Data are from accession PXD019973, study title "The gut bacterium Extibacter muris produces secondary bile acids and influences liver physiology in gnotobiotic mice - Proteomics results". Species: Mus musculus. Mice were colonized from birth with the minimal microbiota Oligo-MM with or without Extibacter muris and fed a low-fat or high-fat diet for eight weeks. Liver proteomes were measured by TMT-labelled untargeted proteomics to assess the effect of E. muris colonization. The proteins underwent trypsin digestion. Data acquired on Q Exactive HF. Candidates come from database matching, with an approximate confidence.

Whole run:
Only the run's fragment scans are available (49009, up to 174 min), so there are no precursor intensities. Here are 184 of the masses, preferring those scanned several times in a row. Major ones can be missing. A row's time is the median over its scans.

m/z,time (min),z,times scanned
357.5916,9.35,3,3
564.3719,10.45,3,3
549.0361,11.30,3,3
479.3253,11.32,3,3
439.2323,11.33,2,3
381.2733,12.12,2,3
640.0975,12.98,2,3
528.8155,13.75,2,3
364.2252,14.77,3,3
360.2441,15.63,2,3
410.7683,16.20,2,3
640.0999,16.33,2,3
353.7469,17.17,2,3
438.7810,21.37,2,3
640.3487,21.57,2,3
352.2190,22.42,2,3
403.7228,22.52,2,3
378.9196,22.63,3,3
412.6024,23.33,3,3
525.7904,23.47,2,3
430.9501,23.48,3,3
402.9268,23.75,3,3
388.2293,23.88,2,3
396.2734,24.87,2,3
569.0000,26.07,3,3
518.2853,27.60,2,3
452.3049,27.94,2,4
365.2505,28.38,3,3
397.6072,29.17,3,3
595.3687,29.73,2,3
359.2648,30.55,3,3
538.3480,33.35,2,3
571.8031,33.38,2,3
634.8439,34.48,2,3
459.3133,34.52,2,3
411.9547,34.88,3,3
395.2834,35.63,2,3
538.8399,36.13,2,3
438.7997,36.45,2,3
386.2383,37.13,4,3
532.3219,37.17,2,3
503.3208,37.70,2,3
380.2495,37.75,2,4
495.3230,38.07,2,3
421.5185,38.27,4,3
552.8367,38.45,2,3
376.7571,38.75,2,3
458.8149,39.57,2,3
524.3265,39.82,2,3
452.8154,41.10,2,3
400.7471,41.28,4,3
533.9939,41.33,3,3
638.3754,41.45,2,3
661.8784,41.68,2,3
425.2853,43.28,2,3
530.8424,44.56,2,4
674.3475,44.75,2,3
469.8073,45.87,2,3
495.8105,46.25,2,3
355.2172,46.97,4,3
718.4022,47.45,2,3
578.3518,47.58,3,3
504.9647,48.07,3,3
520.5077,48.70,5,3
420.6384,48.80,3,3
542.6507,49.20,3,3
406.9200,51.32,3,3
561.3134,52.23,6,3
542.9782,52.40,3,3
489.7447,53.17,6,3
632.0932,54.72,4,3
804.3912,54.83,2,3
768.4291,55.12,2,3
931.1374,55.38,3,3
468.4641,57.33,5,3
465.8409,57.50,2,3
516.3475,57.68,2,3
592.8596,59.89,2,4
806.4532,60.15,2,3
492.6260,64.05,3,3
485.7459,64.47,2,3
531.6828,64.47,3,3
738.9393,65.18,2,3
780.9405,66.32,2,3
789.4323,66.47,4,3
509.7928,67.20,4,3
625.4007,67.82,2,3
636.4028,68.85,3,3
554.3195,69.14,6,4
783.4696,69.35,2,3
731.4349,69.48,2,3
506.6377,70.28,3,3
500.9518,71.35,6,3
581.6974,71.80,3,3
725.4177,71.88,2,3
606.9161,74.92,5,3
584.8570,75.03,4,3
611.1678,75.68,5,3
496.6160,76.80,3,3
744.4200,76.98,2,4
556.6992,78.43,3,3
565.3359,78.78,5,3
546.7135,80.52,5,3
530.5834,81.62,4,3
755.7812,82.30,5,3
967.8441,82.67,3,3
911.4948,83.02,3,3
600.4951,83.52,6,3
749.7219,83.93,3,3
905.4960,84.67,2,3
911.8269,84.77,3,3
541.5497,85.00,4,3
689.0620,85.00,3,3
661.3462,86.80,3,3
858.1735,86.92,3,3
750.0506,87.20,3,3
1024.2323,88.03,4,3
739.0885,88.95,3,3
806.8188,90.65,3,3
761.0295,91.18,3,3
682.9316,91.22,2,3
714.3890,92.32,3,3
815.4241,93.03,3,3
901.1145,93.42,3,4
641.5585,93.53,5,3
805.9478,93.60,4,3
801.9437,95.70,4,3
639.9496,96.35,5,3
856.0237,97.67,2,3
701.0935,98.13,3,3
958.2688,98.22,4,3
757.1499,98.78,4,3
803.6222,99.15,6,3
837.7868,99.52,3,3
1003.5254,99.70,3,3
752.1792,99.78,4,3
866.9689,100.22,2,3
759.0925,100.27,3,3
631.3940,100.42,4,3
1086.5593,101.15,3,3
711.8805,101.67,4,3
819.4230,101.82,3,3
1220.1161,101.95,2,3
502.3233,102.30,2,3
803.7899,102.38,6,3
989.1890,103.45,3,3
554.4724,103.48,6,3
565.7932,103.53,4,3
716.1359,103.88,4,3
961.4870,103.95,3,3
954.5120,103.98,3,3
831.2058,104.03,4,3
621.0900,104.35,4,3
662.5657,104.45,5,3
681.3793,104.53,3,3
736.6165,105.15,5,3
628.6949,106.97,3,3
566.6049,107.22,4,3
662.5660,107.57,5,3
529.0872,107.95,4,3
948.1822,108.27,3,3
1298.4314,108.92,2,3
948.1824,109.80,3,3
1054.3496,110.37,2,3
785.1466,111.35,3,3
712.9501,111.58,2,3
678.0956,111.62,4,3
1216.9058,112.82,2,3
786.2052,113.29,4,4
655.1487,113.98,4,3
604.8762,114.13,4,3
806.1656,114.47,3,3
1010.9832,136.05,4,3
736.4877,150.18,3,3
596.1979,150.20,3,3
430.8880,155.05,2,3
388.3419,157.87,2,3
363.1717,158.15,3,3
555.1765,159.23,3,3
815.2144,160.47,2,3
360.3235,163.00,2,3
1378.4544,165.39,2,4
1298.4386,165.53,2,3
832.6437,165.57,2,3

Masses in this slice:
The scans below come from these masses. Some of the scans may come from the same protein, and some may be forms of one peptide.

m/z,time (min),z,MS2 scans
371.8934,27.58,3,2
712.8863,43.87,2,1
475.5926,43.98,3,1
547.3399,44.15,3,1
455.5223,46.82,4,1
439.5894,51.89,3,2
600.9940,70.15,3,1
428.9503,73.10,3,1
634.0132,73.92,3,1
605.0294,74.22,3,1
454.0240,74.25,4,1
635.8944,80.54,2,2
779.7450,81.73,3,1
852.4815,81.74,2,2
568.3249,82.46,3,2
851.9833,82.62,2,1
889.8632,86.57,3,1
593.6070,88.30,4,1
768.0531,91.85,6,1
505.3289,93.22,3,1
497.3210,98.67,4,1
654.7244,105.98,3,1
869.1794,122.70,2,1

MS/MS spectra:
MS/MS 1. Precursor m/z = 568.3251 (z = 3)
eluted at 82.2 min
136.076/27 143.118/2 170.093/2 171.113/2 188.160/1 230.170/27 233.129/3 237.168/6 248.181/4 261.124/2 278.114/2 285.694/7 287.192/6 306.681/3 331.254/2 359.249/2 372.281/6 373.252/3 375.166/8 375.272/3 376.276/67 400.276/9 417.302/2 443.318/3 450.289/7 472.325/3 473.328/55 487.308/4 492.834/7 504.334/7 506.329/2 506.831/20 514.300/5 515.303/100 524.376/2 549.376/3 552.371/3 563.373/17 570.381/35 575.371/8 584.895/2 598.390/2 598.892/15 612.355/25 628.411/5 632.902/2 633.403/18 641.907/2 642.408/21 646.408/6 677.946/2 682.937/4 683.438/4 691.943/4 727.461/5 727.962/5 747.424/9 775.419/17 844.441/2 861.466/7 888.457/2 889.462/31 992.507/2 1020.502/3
Matched peaks:
- 376.276: y1
- 473.328: y2
- 237.168: y2++
- 570.381: y3
- 285.694: y3++
- 287.192: b1
- 400.276: b2
- 515.303: b3
- 612.355: b4
- 775.419: b5
- 889.462: b6
- 1020.502: b7
- 359.249: y1-NH3
- 552.371: y3-H2O
- 372.281: a2
- 487.308: a3
- 747.424: a5
- 861.466: a6
- 992.507: a7
- 233.129: internal-PY-CO
- 261.124: internal-PY
- 278.114: internal-YN
- 375.166: internal-PYN
- 136.076: Y immonium
- 230.170: intact tag
Suggested sequence: [TMT6plex]-GLDPYNMLPPK[TMT6plex] (0.99)

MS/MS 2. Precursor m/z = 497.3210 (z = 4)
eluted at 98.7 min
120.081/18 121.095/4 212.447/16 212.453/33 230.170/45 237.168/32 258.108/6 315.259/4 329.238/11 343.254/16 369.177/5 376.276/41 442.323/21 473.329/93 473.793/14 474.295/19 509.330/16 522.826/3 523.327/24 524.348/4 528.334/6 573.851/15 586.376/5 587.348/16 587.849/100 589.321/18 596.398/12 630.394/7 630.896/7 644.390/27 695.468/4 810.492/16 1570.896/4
Matched peaks:
- 376.276: y1
- 473.329: y2
- 237.168: y2++
- 343.254: b1
- 474.295: b2
- 589.321: b3
- 473.793: b4++
- 523.327: b5++
- 587.849: b6++
- 644.390: b7++
- 315.259: a1
- 586.376: internal-K[TMT6plex]VE
- 230.170: intact tag
Suggested sequence: [TMT6plex]-LMDK[TMT6plex]VELLLPK[TMT6plex] (0.99)

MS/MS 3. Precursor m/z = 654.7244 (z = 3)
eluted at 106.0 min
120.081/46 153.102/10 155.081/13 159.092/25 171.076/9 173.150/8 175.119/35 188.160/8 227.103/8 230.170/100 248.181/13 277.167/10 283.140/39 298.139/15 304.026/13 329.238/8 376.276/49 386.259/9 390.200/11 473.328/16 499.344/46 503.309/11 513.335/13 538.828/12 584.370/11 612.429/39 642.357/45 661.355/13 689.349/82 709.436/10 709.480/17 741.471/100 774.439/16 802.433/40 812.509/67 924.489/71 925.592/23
Matched peaks:
- 175.119: y1
- 642.357: y6
- 924.489: y9
- 329.238: b1
- 386.259: b2
- 499.344: b3
- 612.429: b4
- 741.471: b5
- 812.509: b6
- 925.592: b7
- 155.081: internal-PG
- 227.103: internal-PE
- 283.140: internal-PGQ
- 298.139: internal-PEA
- 230.170: intact tag
Suggested sequence: [TMT6plex]-VGLLEALLPGQPEAVAR (0.99)

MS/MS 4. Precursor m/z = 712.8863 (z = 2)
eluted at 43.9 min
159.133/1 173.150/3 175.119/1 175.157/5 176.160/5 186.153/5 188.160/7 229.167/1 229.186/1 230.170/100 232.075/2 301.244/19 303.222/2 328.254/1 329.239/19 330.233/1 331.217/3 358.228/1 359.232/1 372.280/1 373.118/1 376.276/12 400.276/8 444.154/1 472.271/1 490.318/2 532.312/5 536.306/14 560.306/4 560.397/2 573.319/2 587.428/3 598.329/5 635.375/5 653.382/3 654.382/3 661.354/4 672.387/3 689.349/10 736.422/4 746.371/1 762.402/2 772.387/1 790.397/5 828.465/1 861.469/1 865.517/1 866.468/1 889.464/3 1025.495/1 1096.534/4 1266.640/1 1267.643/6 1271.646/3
Matched peaks:
- 376.276: y1
- 536.306: y2
- 635.375: y3
- 736.422: y4
- 1025.495: y6
- 1096.534: y7
- 329.239: b1
- 400.276: b2
- 560.306: b3
- 689.349: b4
- 790.397: b5
- 889.464: b6
- 772.387: b5-H2O
- 301.244: a1
- 372.280: a2
- 532.312: a3
- 661.354: a4
- 762.402: a5
- 861.469: a6
- 230.170: intact tag
Suggested sequence: [TMT6plex]-VAC[Carbamidomethyl]ETVC[Carbamidomethyl]K[TMT6plex] (0.99)
Likely also present: [TMT6plex]-QGGTVVYGGK[TMT6plex]/2 at m/z 712.42, with b3 472.271, y3 490.318, b4 573.319, y4 653.382, b5 672.387

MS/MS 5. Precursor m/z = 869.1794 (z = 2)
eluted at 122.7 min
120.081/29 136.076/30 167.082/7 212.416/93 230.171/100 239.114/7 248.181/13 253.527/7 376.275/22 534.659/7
Matched peaks: nothing assigned
Suggested sequence: none found

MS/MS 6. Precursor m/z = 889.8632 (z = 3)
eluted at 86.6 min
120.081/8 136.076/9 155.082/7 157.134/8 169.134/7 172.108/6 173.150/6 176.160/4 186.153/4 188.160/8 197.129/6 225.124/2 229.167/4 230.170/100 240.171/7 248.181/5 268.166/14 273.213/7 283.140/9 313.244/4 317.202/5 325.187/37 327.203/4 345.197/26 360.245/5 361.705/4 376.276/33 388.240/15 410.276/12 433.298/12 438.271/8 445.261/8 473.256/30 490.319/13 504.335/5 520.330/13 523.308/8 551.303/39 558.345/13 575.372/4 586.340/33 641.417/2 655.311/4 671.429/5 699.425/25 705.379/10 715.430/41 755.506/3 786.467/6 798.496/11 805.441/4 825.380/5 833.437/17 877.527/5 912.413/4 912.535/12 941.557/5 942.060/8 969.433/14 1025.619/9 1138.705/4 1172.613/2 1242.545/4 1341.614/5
Matched peaks:
- 376.276: y1
- 490.319: y2
- 715.430: y4
- 786.467: y5
- 1172.613: y8
- 345.197: b1
- 473.256: b2
- 586.340: b3
- 699.425: b4
- 798.496: b5
- 912.535: b6
- 1025.619: b7
- 1138.705: b8
- 877.527: b11++
- 941.557: b12++
- 317.202: a1
- 445.261: a2
- 558.345: a3
- 671.429: a4
- 327.203: internal-IVN
- 230.170: intact tag
- 942.060: b12++ M+1
Suggested sequence: [TMT6plex]-DQLIVNLLK[TMT6plex]EEQAPQNK[TMT6plex] (0.99)

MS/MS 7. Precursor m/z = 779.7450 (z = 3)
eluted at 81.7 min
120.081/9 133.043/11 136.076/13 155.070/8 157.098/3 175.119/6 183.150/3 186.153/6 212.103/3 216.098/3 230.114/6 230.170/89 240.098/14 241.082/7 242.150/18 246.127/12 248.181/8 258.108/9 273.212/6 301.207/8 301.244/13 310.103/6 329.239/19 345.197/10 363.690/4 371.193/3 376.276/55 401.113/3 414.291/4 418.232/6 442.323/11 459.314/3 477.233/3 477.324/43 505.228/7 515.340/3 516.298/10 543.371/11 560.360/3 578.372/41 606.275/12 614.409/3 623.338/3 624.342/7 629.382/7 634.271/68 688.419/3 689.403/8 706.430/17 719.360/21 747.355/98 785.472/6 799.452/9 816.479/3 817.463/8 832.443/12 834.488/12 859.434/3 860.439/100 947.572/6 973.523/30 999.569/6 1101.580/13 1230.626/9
Matched peaks:
- 376.276: y1
- 477.324: y2
- 578.372: y3
- 706.430: y4
- 834.488: y5
- 947.572: y6
- 345.197: b1
- 505.228: b2
- 634.271: b3
- 747.355: b4
- 860.439: b5
- 973.523: b6
- 1101.580: b7
- 1230.626: b8
- 459.314: y2-H2O
- 560.360: y3-H2O
- 688.419: y4-H2O
- 689.403: y4-NH3
- 816.479: y5-H2O
- 817.463: y5-NH3
- 477.233: a2
- 606.275: a3
- 719.360: a4
- 832.443: a5
- 212.103: internal-QT-H2O
- 230.114: internal-QT
- 240.098: internal-QE-H2O
- 242.150: internal-LQ
- 258.108: internal-QE
- 371.193: internal-LQE
- 133.043: C(cam) immonium
- 230.170: intact tag
Suggested sequence: [TMT6plex]-DC[Carbamidomethyl]ELLLQEC[Carbamidomethyl]IQQTTK[TMT6plex] (0.99)

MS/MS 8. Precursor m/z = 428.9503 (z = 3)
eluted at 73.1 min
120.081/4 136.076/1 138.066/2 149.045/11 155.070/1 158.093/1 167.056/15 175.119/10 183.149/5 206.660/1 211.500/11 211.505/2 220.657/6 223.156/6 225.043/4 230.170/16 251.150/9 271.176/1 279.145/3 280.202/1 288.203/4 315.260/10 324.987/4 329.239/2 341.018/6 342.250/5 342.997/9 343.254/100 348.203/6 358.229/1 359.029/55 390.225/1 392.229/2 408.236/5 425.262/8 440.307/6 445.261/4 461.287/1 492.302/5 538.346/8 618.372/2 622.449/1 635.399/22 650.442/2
Matched peaks:
- 175.119: y1
- 288.203: y2
- 425.262: y3
- 538.346: y4
- 635.399: y5
- 343.254: b1
- 440.307: b2
- 650.442: b4
- 158.093: y1-NH3
- 271.176: y2-NH3
- 408.236: y3-NH3
- 618.372: y5-NH3
- 315.260: a1
- 622.449: a4
- 223.156: internal-LH-CO
- 251.150: internal-LH
- 348.203: internal-PLH
- 461.287: internal-LPLH
- 230.170: intact tag
Suggested sequence: [TMT6plex]-LPPLPLHIR (0.99)

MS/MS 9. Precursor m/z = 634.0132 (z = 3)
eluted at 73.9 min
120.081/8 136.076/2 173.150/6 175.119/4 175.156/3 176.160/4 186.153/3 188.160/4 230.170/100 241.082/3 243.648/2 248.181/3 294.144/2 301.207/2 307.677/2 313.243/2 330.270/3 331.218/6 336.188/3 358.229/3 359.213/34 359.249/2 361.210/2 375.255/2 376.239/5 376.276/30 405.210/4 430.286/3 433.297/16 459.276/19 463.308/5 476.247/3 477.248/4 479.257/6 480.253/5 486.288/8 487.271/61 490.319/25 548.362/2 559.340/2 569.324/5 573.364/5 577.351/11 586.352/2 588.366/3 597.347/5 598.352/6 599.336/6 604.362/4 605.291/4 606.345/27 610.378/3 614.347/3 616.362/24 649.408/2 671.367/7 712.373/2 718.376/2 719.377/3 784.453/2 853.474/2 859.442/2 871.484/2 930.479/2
Matched peaks:
- 175.119: y1
- 597.347: y5
- 712.373: y6
- 859.442: y7
- 930.479: y8
- 301.207: b1
- 358.229: b2
- 486.288: b3
- 614.347: b4
- 671.367: b5
- 784.453: b6
- 871.484: b7
- 853.474: b7-H2O
- 586.352: a4
- 120.081: F immonium
- 230.170: intact tag
Suggested sequence: [TMT6plex]-AGQQGLSVAFDLATHR (0.90)

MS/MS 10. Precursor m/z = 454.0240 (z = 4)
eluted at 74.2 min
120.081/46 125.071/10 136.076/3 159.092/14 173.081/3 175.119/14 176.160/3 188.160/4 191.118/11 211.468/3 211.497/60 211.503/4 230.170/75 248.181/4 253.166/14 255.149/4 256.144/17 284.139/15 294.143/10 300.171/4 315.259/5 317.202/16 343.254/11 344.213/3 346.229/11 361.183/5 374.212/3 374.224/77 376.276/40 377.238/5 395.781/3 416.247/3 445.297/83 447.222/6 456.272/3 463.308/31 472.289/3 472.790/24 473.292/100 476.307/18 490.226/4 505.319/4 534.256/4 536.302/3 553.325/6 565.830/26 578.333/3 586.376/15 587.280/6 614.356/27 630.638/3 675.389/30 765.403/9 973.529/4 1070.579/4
Matched peaks:
- 376.276: y1
- 463.308: y2
- 578.333: y3
- 675.389: y4
- 416.247: y5++
- 472.790: y6++
- 565.830: y7++
- 614.356: y8++
- 317.202: b1
- 374.224: b2
- 473.292: b3
- 586.376: b4
- 346.229: a2
- 445.297: a3
- 256.144: internal-PW-CO
- 284.139: internal-PW
- 300.171: internal-WL
- 456.272: internal-WLR
- 553.325: internal-PWLR
- 765.403: internal-PWLRPD
- 159.092: W immonium
- 230.170: intact tag
Suggested sequence: [TMT6plex]-SGVLPWLRPDSK[TMT6plex] (0.99)

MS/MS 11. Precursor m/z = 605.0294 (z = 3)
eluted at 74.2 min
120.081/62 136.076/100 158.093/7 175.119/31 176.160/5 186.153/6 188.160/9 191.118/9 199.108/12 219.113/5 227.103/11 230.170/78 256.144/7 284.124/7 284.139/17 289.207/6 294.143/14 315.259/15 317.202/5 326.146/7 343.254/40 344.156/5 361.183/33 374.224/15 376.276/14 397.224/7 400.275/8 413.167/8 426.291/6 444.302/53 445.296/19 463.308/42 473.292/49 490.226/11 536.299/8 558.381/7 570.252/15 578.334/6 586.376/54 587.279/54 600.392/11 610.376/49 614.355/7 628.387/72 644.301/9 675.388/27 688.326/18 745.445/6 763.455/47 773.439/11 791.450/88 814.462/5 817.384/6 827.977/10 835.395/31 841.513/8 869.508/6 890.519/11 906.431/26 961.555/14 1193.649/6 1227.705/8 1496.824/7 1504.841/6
The same neutral mass as scan 10, at another charge and at about the same time. Recurring here: scan 10's b2, b3, b4, y1, y2, y3, y4 and y8++.
Matched peaks:
- 376.276: y1
- 463.308: y2
- 578.334: y3
- 675.388: y4
- 1227.705: y8
- 614.355: y8++
- 317.202: b1
- 374.224: b2
- 473.292: b3
- 586.376: b4
- 869.508: b6
- 814.462: y5-NH3
- 289.207: a1
- 445.296: a3
- 558.381: a4
- 841.513: a6
- 230.170: intact tag
Suggested sequence: [TMT6plex]-SGVLPWLRPDSK[TMT6plex] (0.99)

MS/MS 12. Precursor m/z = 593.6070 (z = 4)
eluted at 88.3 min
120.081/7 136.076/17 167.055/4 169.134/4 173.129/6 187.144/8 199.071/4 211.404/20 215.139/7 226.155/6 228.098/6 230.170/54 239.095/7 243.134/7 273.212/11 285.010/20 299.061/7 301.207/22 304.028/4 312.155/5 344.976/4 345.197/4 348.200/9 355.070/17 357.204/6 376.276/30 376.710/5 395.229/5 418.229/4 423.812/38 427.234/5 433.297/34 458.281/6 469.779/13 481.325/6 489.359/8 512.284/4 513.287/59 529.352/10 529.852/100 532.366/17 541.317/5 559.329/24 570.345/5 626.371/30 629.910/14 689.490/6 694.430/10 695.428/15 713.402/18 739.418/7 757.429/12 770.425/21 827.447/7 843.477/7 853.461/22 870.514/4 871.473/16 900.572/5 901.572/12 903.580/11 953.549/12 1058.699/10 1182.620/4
Matched peaks:
- 376.276: y1
- 489.359: y2
- 423.812: y3++
- 481.325: y4++
- 1058.699: y5
- 529.852: y5++
- 629.910: y7++
- 694.430: y8++
- 301.207: b1
- 513.287: b3
- 626.371: b4
- 713.402: b5
- 770.425: b6
- 871.473: b7
- 853.461: b7-H2O
- 1182.620: b10-H2O
- 273.212: a1
- 843.477: a7
- 187.144: internal-TL-CO
- 215.139: internal-TL
- 243.134: internal-LE
- 570.345: internal-PDK[TMT6plex]
- 230.170: intact tag
Suggested sequence: [TMT6plex]-APDLSGTLESIPDK[TMT6plex]LK[TMT6plex] (0.99)

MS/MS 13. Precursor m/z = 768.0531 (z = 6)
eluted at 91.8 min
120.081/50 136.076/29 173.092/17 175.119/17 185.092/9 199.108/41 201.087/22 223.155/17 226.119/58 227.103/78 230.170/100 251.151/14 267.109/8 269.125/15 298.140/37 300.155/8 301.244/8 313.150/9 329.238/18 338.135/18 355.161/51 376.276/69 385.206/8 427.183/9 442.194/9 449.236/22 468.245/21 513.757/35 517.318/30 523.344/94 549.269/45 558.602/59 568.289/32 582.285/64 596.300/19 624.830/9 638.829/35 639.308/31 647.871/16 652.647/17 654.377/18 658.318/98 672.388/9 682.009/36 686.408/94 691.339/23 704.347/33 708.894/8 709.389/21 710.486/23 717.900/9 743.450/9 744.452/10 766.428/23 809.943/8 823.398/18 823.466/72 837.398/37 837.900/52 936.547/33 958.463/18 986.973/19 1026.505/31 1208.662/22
Matched peaks:
- 376.276: y1
- 523.344: y2
- 686.408: y3
- 823.466: y4
- 936.547: y5
- 717.900: y9++
- 766.428: y10++
- 809.943: y11++
- 517.318: b3
- 654.377: b4
- 385.206: b5++
- 449.236: b6++
- 1026.505: b7
- 513.757: b7++
- 582.285: b8++
- 638.829: b9++
- 704.347: b10++
- 837.398: b12++
- 558.602: b12+++
- 596.300: b13+++
- 958.463: b14++
- 639.308: b14+++
- 986.973: b15++
- 658.318: b15+++
- 691.339: b16+++
- 708.894: y9-H2O++
- 709.389: y9-NH3++
- 173.092: internal-EA-CO
- 185.092: internal-SP
- 199.108: internal-PE-CO
- 201.087: internal-EA
- 223.155: internal-HI-CO
- 226.119: internal-QP
- 227.103: internal-PE
- 251.151: internal-HI
- 267.109: internal-EH
- 298.140: internal-PEA
- 300.155: internal-LEG
- 313.150: internal-SPQ
- 355.161: internal-QPE
- 427.183: internal-PEAE
- 442.194: internal-SPQE
- 468.245: internal-PQEL
- 120.081: F immonium
- 136.076: Y immonium
- 230.170: intact tag
- 837.900: b12++ M+1
Suggested sequence: [TMT6plex]-STVHDQEHIMEHLEGVIDQPEAEMSPQELQLHYFK[TMT6plex] (0.99)

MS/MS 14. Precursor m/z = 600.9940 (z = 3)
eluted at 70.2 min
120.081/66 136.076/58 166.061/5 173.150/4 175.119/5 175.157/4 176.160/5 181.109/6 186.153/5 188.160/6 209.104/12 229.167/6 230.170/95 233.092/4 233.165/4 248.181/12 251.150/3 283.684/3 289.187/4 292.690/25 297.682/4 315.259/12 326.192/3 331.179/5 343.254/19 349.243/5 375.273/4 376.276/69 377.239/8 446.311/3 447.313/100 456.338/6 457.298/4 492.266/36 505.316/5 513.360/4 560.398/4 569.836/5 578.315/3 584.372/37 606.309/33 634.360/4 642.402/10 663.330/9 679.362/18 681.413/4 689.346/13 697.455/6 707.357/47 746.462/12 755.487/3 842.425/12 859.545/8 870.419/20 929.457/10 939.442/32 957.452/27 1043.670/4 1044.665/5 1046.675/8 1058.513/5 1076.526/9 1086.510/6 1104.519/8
Matched peaks:
- 376.276: y1
- 447.313: y2
- 584.372: y3
- 292.690: y3++
- 697.455: y4
- 377.239: b1
- 492.266: b2
- 606.309: b3
- 707.357: b4
- 870.419: b5
- 957.452: b6
- 1104.519: b7
- 689.346: b4-H2O
- 939.442: b6-H2O
- 1086.510: b7-H2O
- 349.243: a1
- 578.315: a3
- 679.362: a4
- 842.425: a5
- 929.457: a6
- 1076.526: a7
- 181.109: internal-HA-CO
- 209.104: internal-HA
- 251.150: internal-IH
- 120.081: F immonium
- 136.076: Y immonium
- 230.170: intact tag
Suggested sequence: [TMT6plex]-FDNTYSFIHAK[TMT6plex] (0.99)

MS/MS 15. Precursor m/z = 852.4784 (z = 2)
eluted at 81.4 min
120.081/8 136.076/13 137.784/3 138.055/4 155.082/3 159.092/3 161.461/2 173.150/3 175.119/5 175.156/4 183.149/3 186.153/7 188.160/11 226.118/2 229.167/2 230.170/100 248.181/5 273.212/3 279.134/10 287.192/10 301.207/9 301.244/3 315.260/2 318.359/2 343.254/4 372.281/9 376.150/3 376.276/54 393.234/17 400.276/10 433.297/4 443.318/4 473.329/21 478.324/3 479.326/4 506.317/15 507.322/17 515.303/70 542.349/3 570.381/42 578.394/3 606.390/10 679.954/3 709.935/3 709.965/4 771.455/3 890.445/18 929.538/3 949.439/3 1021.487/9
Compared with scan 1, the neutral mass is about 0.99 Da heavier. Shared peaks include scan 1's b1, b2, b3, y1, y2 and y3. Shifted by that mass: that scan's b6 to 890.445, b7 to 1021.487.
Matched peaks:
- 376.276: y1
- 473.329: y2
- 570.381: y3
- 929.538: y6
- 287.192: b1
- 400.276: b2
- 515.303: b3
- 890.445: b6
- 1021.487: b7
- 372.281: a2
- 376.150: internal-DPY
- 136.076: Y immonium
- 230.170: intact tag
Suggested sequence: [TMT6plex]-GLDPYN[Deamidated]MLPPK[TMT6plex] (0.98)

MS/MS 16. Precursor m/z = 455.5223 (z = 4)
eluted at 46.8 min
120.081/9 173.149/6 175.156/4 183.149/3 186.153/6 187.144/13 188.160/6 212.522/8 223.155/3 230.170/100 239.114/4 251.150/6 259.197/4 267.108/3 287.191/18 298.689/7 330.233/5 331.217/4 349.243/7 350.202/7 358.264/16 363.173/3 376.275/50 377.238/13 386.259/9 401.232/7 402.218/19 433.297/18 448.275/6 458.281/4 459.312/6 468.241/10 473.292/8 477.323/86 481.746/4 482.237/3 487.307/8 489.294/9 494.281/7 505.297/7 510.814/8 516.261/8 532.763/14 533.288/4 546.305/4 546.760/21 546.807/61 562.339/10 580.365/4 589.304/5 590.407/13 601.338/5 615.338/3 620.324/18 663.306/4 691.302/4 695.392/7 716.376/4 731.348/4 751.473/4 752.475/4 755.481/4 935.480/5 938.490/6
Matched peaks:
- 376.275: y1
- 477.323: y2
- 590.407: y3
- 377.238: b1
- 448.275: b2
- 505.297: b3
- 620.324: b4
- 489.294: b5++
- 546.807: b6++
- 615.338: b7++
- 358.264: y1-H2O
- 459.312: y2-H2O
- 287.191: y3-NH3++
- 349.243: a1
- 223.155: internal-HL-CO
- 251.150: internal-HL
- 473.292: internal-DK[TMT6plex]
- 120.081: F immonium
- 230.170: intact tag
Suggested sequence: [TMT6plex]-FAGDK[TMT6plex]DHLTK[TMT6plex] (0.99)

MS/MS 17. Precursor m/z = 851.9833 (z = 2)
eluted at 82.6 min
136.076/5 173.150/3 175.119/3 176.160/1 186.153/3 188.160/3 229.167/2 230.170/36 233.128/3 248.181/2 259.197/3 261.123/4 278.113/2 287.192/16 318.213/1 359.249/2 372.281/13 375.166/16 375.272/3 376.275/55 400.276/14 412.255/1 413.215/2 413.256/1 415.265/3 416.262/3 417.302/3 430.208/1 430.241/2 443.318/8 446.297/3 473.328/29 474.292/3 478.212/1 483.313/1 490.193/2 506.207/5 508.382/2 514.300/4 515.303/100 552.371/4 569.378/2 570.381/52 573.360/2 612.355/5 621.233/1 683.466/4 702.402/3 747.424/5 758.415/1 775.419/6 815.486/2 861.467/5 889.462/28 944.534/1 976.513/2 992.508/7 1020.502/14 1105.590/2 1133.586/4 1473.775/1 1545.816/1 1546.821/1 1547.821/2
The same neutral mass as scan 1, in a different charge state and at about the same time. Shared peaks include that scan's b3, b4, b5, b6, b7, y1, y2 and y3.
Matched peaks:
- 376.275: y1
- 473.328: y2
- 570.381: y3
- 683.466: y4
- 287.192: b1
- 400.276: b2
- 515.303: b3
- 612.355: b4
- 775.419: b5
- 889.462: b6
- 1020.502: b7
- 1133.586: b8
- 359.249: y1-NH3
- 552.371: y3-H2O
- 259.197: a1
- 372.281: a2
- 747.424: a5
- 861.467: a6
- 992.508: a7
- 1105.590: a8
- 233.128: internal-PY-CO
- 261.123: internal-PY
- 278.113: internal-YN
- 375.166: internal-PYN
- 490.193: internal-DPYN
- 506.207: internal-PYNM
- 136.076: Y immonium
- 230.170: intact tag
Suggested sequence: [TMT6plex]-GLDPYNMLPPK[TMT6plex] (0.99)

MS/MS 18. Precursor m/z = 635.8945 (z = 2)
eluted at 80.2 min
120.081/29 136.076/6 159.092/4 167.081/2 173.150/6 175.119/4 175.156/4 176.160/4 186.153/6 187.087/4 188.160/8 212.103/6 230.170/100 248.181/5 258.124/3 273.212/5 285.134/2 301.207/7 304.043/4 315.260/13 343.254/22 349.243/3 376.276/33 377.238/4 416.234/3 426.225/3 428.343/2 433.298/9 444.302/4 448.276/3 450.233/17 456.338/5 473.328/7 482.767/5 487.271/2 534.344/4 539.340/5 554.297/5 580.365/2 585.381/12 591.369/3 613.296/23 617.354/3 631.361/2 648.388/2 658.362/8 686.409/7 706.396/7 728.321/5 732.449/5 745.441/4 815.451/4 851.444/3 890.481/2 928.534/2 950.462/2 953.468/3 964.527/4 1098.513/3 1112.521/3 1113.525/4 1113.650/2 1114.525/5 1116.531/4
Matched peaks:
- 175.119: y1
- 686.409: y5
- 815.451: y6
- 928.534: y7
- 343.254: b1
- 456.338: b2
- 585.381: b3
- 315.260: a1
- 428.343: a2
- 230.170: intact tag
Suggested sequence: [TMT6plex]-ILEQRLNR (0.45) / something else (0.55)

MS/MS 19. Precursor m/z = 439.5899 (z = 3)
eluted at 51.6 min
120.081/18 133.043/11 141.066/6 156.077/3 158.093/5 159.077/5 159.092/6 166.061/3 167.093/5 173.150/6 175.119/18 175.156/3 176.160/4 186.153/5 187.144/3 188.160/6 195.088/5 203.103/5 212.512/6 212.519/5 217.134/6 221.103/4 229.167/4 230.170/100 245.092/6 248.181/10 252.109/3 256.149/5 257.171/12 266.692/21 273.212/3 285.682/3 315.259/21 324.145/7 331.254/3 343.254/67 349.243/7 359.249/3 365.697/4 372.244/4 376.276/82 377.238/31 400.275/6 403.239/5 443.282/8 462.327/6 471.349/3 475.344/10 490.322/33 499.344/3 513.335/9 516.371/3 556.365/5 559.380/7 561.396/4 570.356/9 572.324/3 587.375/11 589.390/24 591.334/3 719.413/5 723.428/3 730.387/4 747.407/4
Matched peaks:
- 376.276: y1
- 513.335: y2
- 257.171: y2++
- 570.356: y3
- 285.682: y3++
- 730.387: y4
- 365.697: y4++
- 343.254: b1
- 587.375: b3
- 747.407: b4
- 359.249: y1-NH3
- 315.259: a1
- 559.380: a3
- 719.413: a4
- 120.081: F immonium
- 133.043: C(cam) immonium
- 230.170: intact tag
Suggested sequence: [TMT6plex]-LPFC[Carbamidomethyl]GHK[TMT6plex] (0.98)

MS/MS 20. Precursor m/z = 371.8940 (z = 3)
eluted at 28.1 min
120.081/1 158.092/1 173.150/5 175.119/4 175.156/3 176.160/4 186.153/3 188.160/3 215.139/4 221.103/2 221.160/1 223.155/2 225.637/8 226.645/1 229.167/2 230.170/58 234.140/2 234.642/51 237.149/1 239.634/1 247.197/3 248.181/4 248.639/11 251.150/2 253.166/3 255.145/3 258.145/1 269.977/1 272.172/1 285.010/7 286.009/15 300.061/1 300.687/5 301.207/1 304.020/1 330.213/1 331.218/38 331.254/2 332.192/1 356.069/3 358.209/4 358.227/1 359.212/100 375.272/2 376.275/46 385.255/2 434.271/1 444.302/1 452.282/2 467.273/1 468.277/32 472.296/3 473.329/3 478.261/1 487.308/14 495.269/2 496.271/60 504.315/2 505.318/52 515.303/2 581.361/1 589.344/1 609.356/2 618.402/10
Matched peaks:
- 376.275: y1
- 505.318: y2
- 253.166: y2++
- 618.402: y3
- 496.271: b4
- 248.639: b4++
- 609.356: b5
- 487.308: y2-H2O
- 478.261: b4-H2O
- 239.634: b4-H2O++
- 468.277: a4
- 581.361: a5
Suggested sequence: TRHTLEK[TMT6plex] (0.50) / something else (0.50)

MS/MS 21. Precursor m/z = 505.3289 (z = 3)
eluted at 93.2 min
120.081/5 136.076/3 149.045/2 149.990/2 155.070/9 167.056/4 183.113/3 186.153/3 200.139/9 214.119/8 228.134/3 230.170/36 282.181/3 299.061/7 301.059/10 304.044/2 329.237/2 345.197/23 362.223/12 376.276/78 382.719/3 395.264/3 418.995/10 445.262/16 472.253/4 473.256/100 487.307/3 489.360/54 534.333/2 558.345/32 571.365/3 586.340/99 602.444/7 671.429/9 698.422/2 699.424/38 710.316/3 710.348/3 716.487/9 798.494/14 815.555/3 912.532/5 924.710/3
Against scan 6, this peptide measures about 1153.60 Da lighter. Recurring here: that scan's b1, b2, b3, b4, b5, b6 and y1.
Matched peaks:
- 376.276: y1
- 489.360: y2
- 602.444: y3
- 716.487: y4
- 815.555: y5
- 345.197: b1
- 473.256: b2
- 586.340: b3
- 699.424: b4
- 798.494: b5
- 912.532: b6
- 445.262: a2
- 558.345: a3
- 671.429: a4
- 200.139: internal-NL-CO
- 214.119: internal-VN
- 228.134: internal-NL
- 230.170: intact tag
Suggested sequence: [TMT6plex]-DQLIVNLLK[TMT6plex] (0.99)

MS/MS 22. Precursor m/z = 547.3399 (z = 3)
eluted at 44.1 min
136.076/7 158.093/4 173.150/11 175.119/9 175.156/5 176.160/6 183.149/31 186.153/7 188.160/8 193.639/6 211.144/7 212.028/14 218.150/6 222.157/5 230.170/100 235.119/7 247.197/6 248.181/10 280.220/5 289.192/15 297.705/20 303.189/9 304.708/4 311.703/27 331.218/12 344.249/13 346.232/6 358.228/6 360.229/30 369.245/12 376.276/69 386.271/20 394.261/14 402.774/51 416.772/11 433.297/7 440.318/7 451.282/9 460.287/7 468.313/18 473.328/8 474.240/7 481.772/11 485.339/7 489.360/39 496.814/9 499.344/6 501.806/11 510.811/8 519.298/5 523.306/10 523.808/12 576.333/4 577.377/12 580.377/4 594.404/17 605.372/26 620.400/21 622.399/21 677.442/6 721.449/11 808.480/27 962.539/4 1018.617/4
Matched peaks:
- 376.276: y1
- 489.360: y2
- 620.400: y3
- 721.449: y4
- 808.480: y5
- 1018.617: y7
- 386.271: b1
- 193.639: b1++
- 485.339: b2
- 622.399: b3
- 311.703: b3++
- 360.229: b4++
- 416.772: b5++
- 460.287: b6++
- 510.811: b7++
- 576.333: b8++
- 468.313: b2-NH3
- 605.372: b3-NH3
- 303.189: b3-NH3++
- 451.282: b6-H2O++
- 501.806: b7-H2O++
- 594.404: a3
- 183.149: internal-PI-CO
- 211.144: internal-PI
- 235.119: internal-HP
- 230.170: intact tag
Suggested sequence: [TMT6plex]-RVHPISTMIK[TMT6plex] (0.99)

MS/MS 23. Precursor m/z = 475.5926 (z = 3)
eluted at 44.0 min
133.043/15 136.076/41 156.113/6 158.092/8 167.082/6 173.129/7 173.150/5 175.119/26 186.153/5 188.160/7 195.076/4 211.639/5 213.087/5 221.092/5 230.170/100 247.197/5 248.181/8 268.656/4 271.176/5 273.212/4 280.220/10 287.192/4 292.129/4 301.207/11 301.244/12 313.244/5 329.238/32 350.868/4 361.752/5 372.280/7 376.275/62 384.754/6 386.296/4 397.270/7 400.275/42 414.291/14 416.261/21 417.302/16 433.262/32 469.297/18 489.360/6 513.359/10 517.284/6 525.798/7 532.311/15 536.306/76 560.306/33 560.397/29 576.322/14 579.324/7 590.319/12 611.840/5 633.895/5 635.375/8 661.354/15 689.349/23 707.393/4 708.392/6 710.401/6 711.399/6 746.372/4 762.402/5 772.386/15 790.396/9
The same neutral mass as scan 4, in a different charge state and at about the same time. The peaks in common include scan 4's b1, b2, b3, b4, b5, y1, y2 and y3.
Matched peaks:
- 376.275: y1
- 536.306: y2
- 268.656: y2++
- 635.375: y3
- 329.238: b1
- 400.275: b2
- 560.306: b3
- 689.349: b4
- 790.396: b5
- 772.386: b5-H2O
- 301.244: a1
- 372.280: a2
- 532.311: a3
- 661.354: a4
- 762.402: a5
- 133.043: C(cam) immonium
- 230.170: intact tag
Suggested sequence: [TMT6plex]-VAC[Carbamidomethyl]ETVC[Carbamidomethyl]K[TMT6plex] (0.99)

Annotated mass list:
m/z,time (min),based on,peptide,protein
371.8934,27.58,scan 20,TRHTLEK[TMT6plex] (only a guess),"Cavin1, if the peptide is right"
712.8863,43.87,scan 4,[TMT6plex]-VAC[Carbamidomethyl]ETVC[Carbamidomethyl]K[TMT6plex],Mat1a
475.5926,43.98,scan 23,[TMT6plex]-VAC[Carbamidomethyl]ETVC[Carbamidomethyl]K[TMT6plex],Mat1a
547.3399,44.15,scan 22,[TMT6plex]-RVHPISTMIK[TMT6plex],Ldha
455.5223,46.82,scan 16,[TMT6plex]-FAGDK[TMT6plex]DHLTK[TMT6plex],S100a10
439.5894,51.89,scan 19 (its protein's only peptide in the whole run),[TMT6plex]-LPFC[Carbamidomethyl]GHK[TMT6plex],Wipi2 (rests on one peptide)
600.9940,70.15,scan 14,[TMT6plex]-FDNTYSFIHAK[TMT6plex],Sec14l2
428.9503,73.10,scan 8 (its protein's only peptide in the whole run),[TMT6plex]-LPPLPLHIR,Phactr4 (rests on one peptide)
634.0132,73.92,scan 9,[TMT6plex]-AGQQGLSVAFDLATHR,Mmut
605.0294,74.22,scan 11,[TMT6plex]-SGVLPWLRPDSK[TMT6plex],Mat1a
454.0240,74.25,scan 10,[TMT6plex]-SGVLPWLRPDSK[TMT6plex],Mat1a
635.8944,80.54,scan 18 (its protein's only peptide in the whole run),[TMT6plex]-ILEQRLNR (only a guess),"Drc7, if the peptide is right (rests on one peptide)"
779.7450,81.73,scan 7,[TMT6plex]-DC[Carbamidomethyl]ELLLQEC[Carbamidomethyl]IQQTTK[TMT6plex],Sec14l2
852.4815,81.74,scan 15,[TMT6plex]-GLDPYN[Deamidated]MLPPK[TMT6plex],Cox5b
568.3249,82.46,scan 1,[TMT6plex]-GLDPYNMLPPK[TMT6plex],Cox5b
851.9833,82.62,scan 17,[TMT6plex]-GLDPYNMLPPK[TMT6plex],Cox5b
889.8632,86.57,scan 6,[TMT6plex]-DQLIVNLLK[TMT6plex]EEQAPQNK[TMT6plex],Ldha
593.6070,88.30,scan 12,[TMT6plex]-APDLSGTLESIPDK[TMT6plex]LK[TMT6plex],Apoc1
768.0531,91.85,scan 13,[TMT6plex]-STVHDQEHIMEHLEGVIDQPEAEMSPQELQLHYFK[TMT6plex],Mcfd2
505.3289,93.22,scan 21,[TMT6plex]-DQLIVNLLK[TMT6plex],Ldha
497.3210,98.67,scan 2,[TMT6plex]-LMDK[TMT6plex]VELLLPK[TMT6plex],Mpc2
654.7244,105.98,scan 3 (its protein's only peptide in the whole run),[TMT6plex]-VGLLEALLPGQPEAVAR,Gss (rests on one peptide)
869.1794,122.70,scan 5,unknown,-

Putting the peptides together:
- Scans 4, 10, 11 and 23: 2 peptides of S-adenosylmethionine synthase isoform type-1 (Mat1a, Q91X83). These scans cover residues 55-62 and 171-182 of its 396 residues.
- Scans 6, 21 and 22: 3 peptides of L-lactate dehydrogenase A chain (Ldha, P06151). These scans cover residues 6-22 and 269-278 of its 332 residues.
- Scans 7 and 14: 2 peptides of SEC14-like protein 2 (Sec14l2, Q99J08). These scans cover residues 127-141 and 365-375 of its 403 residues.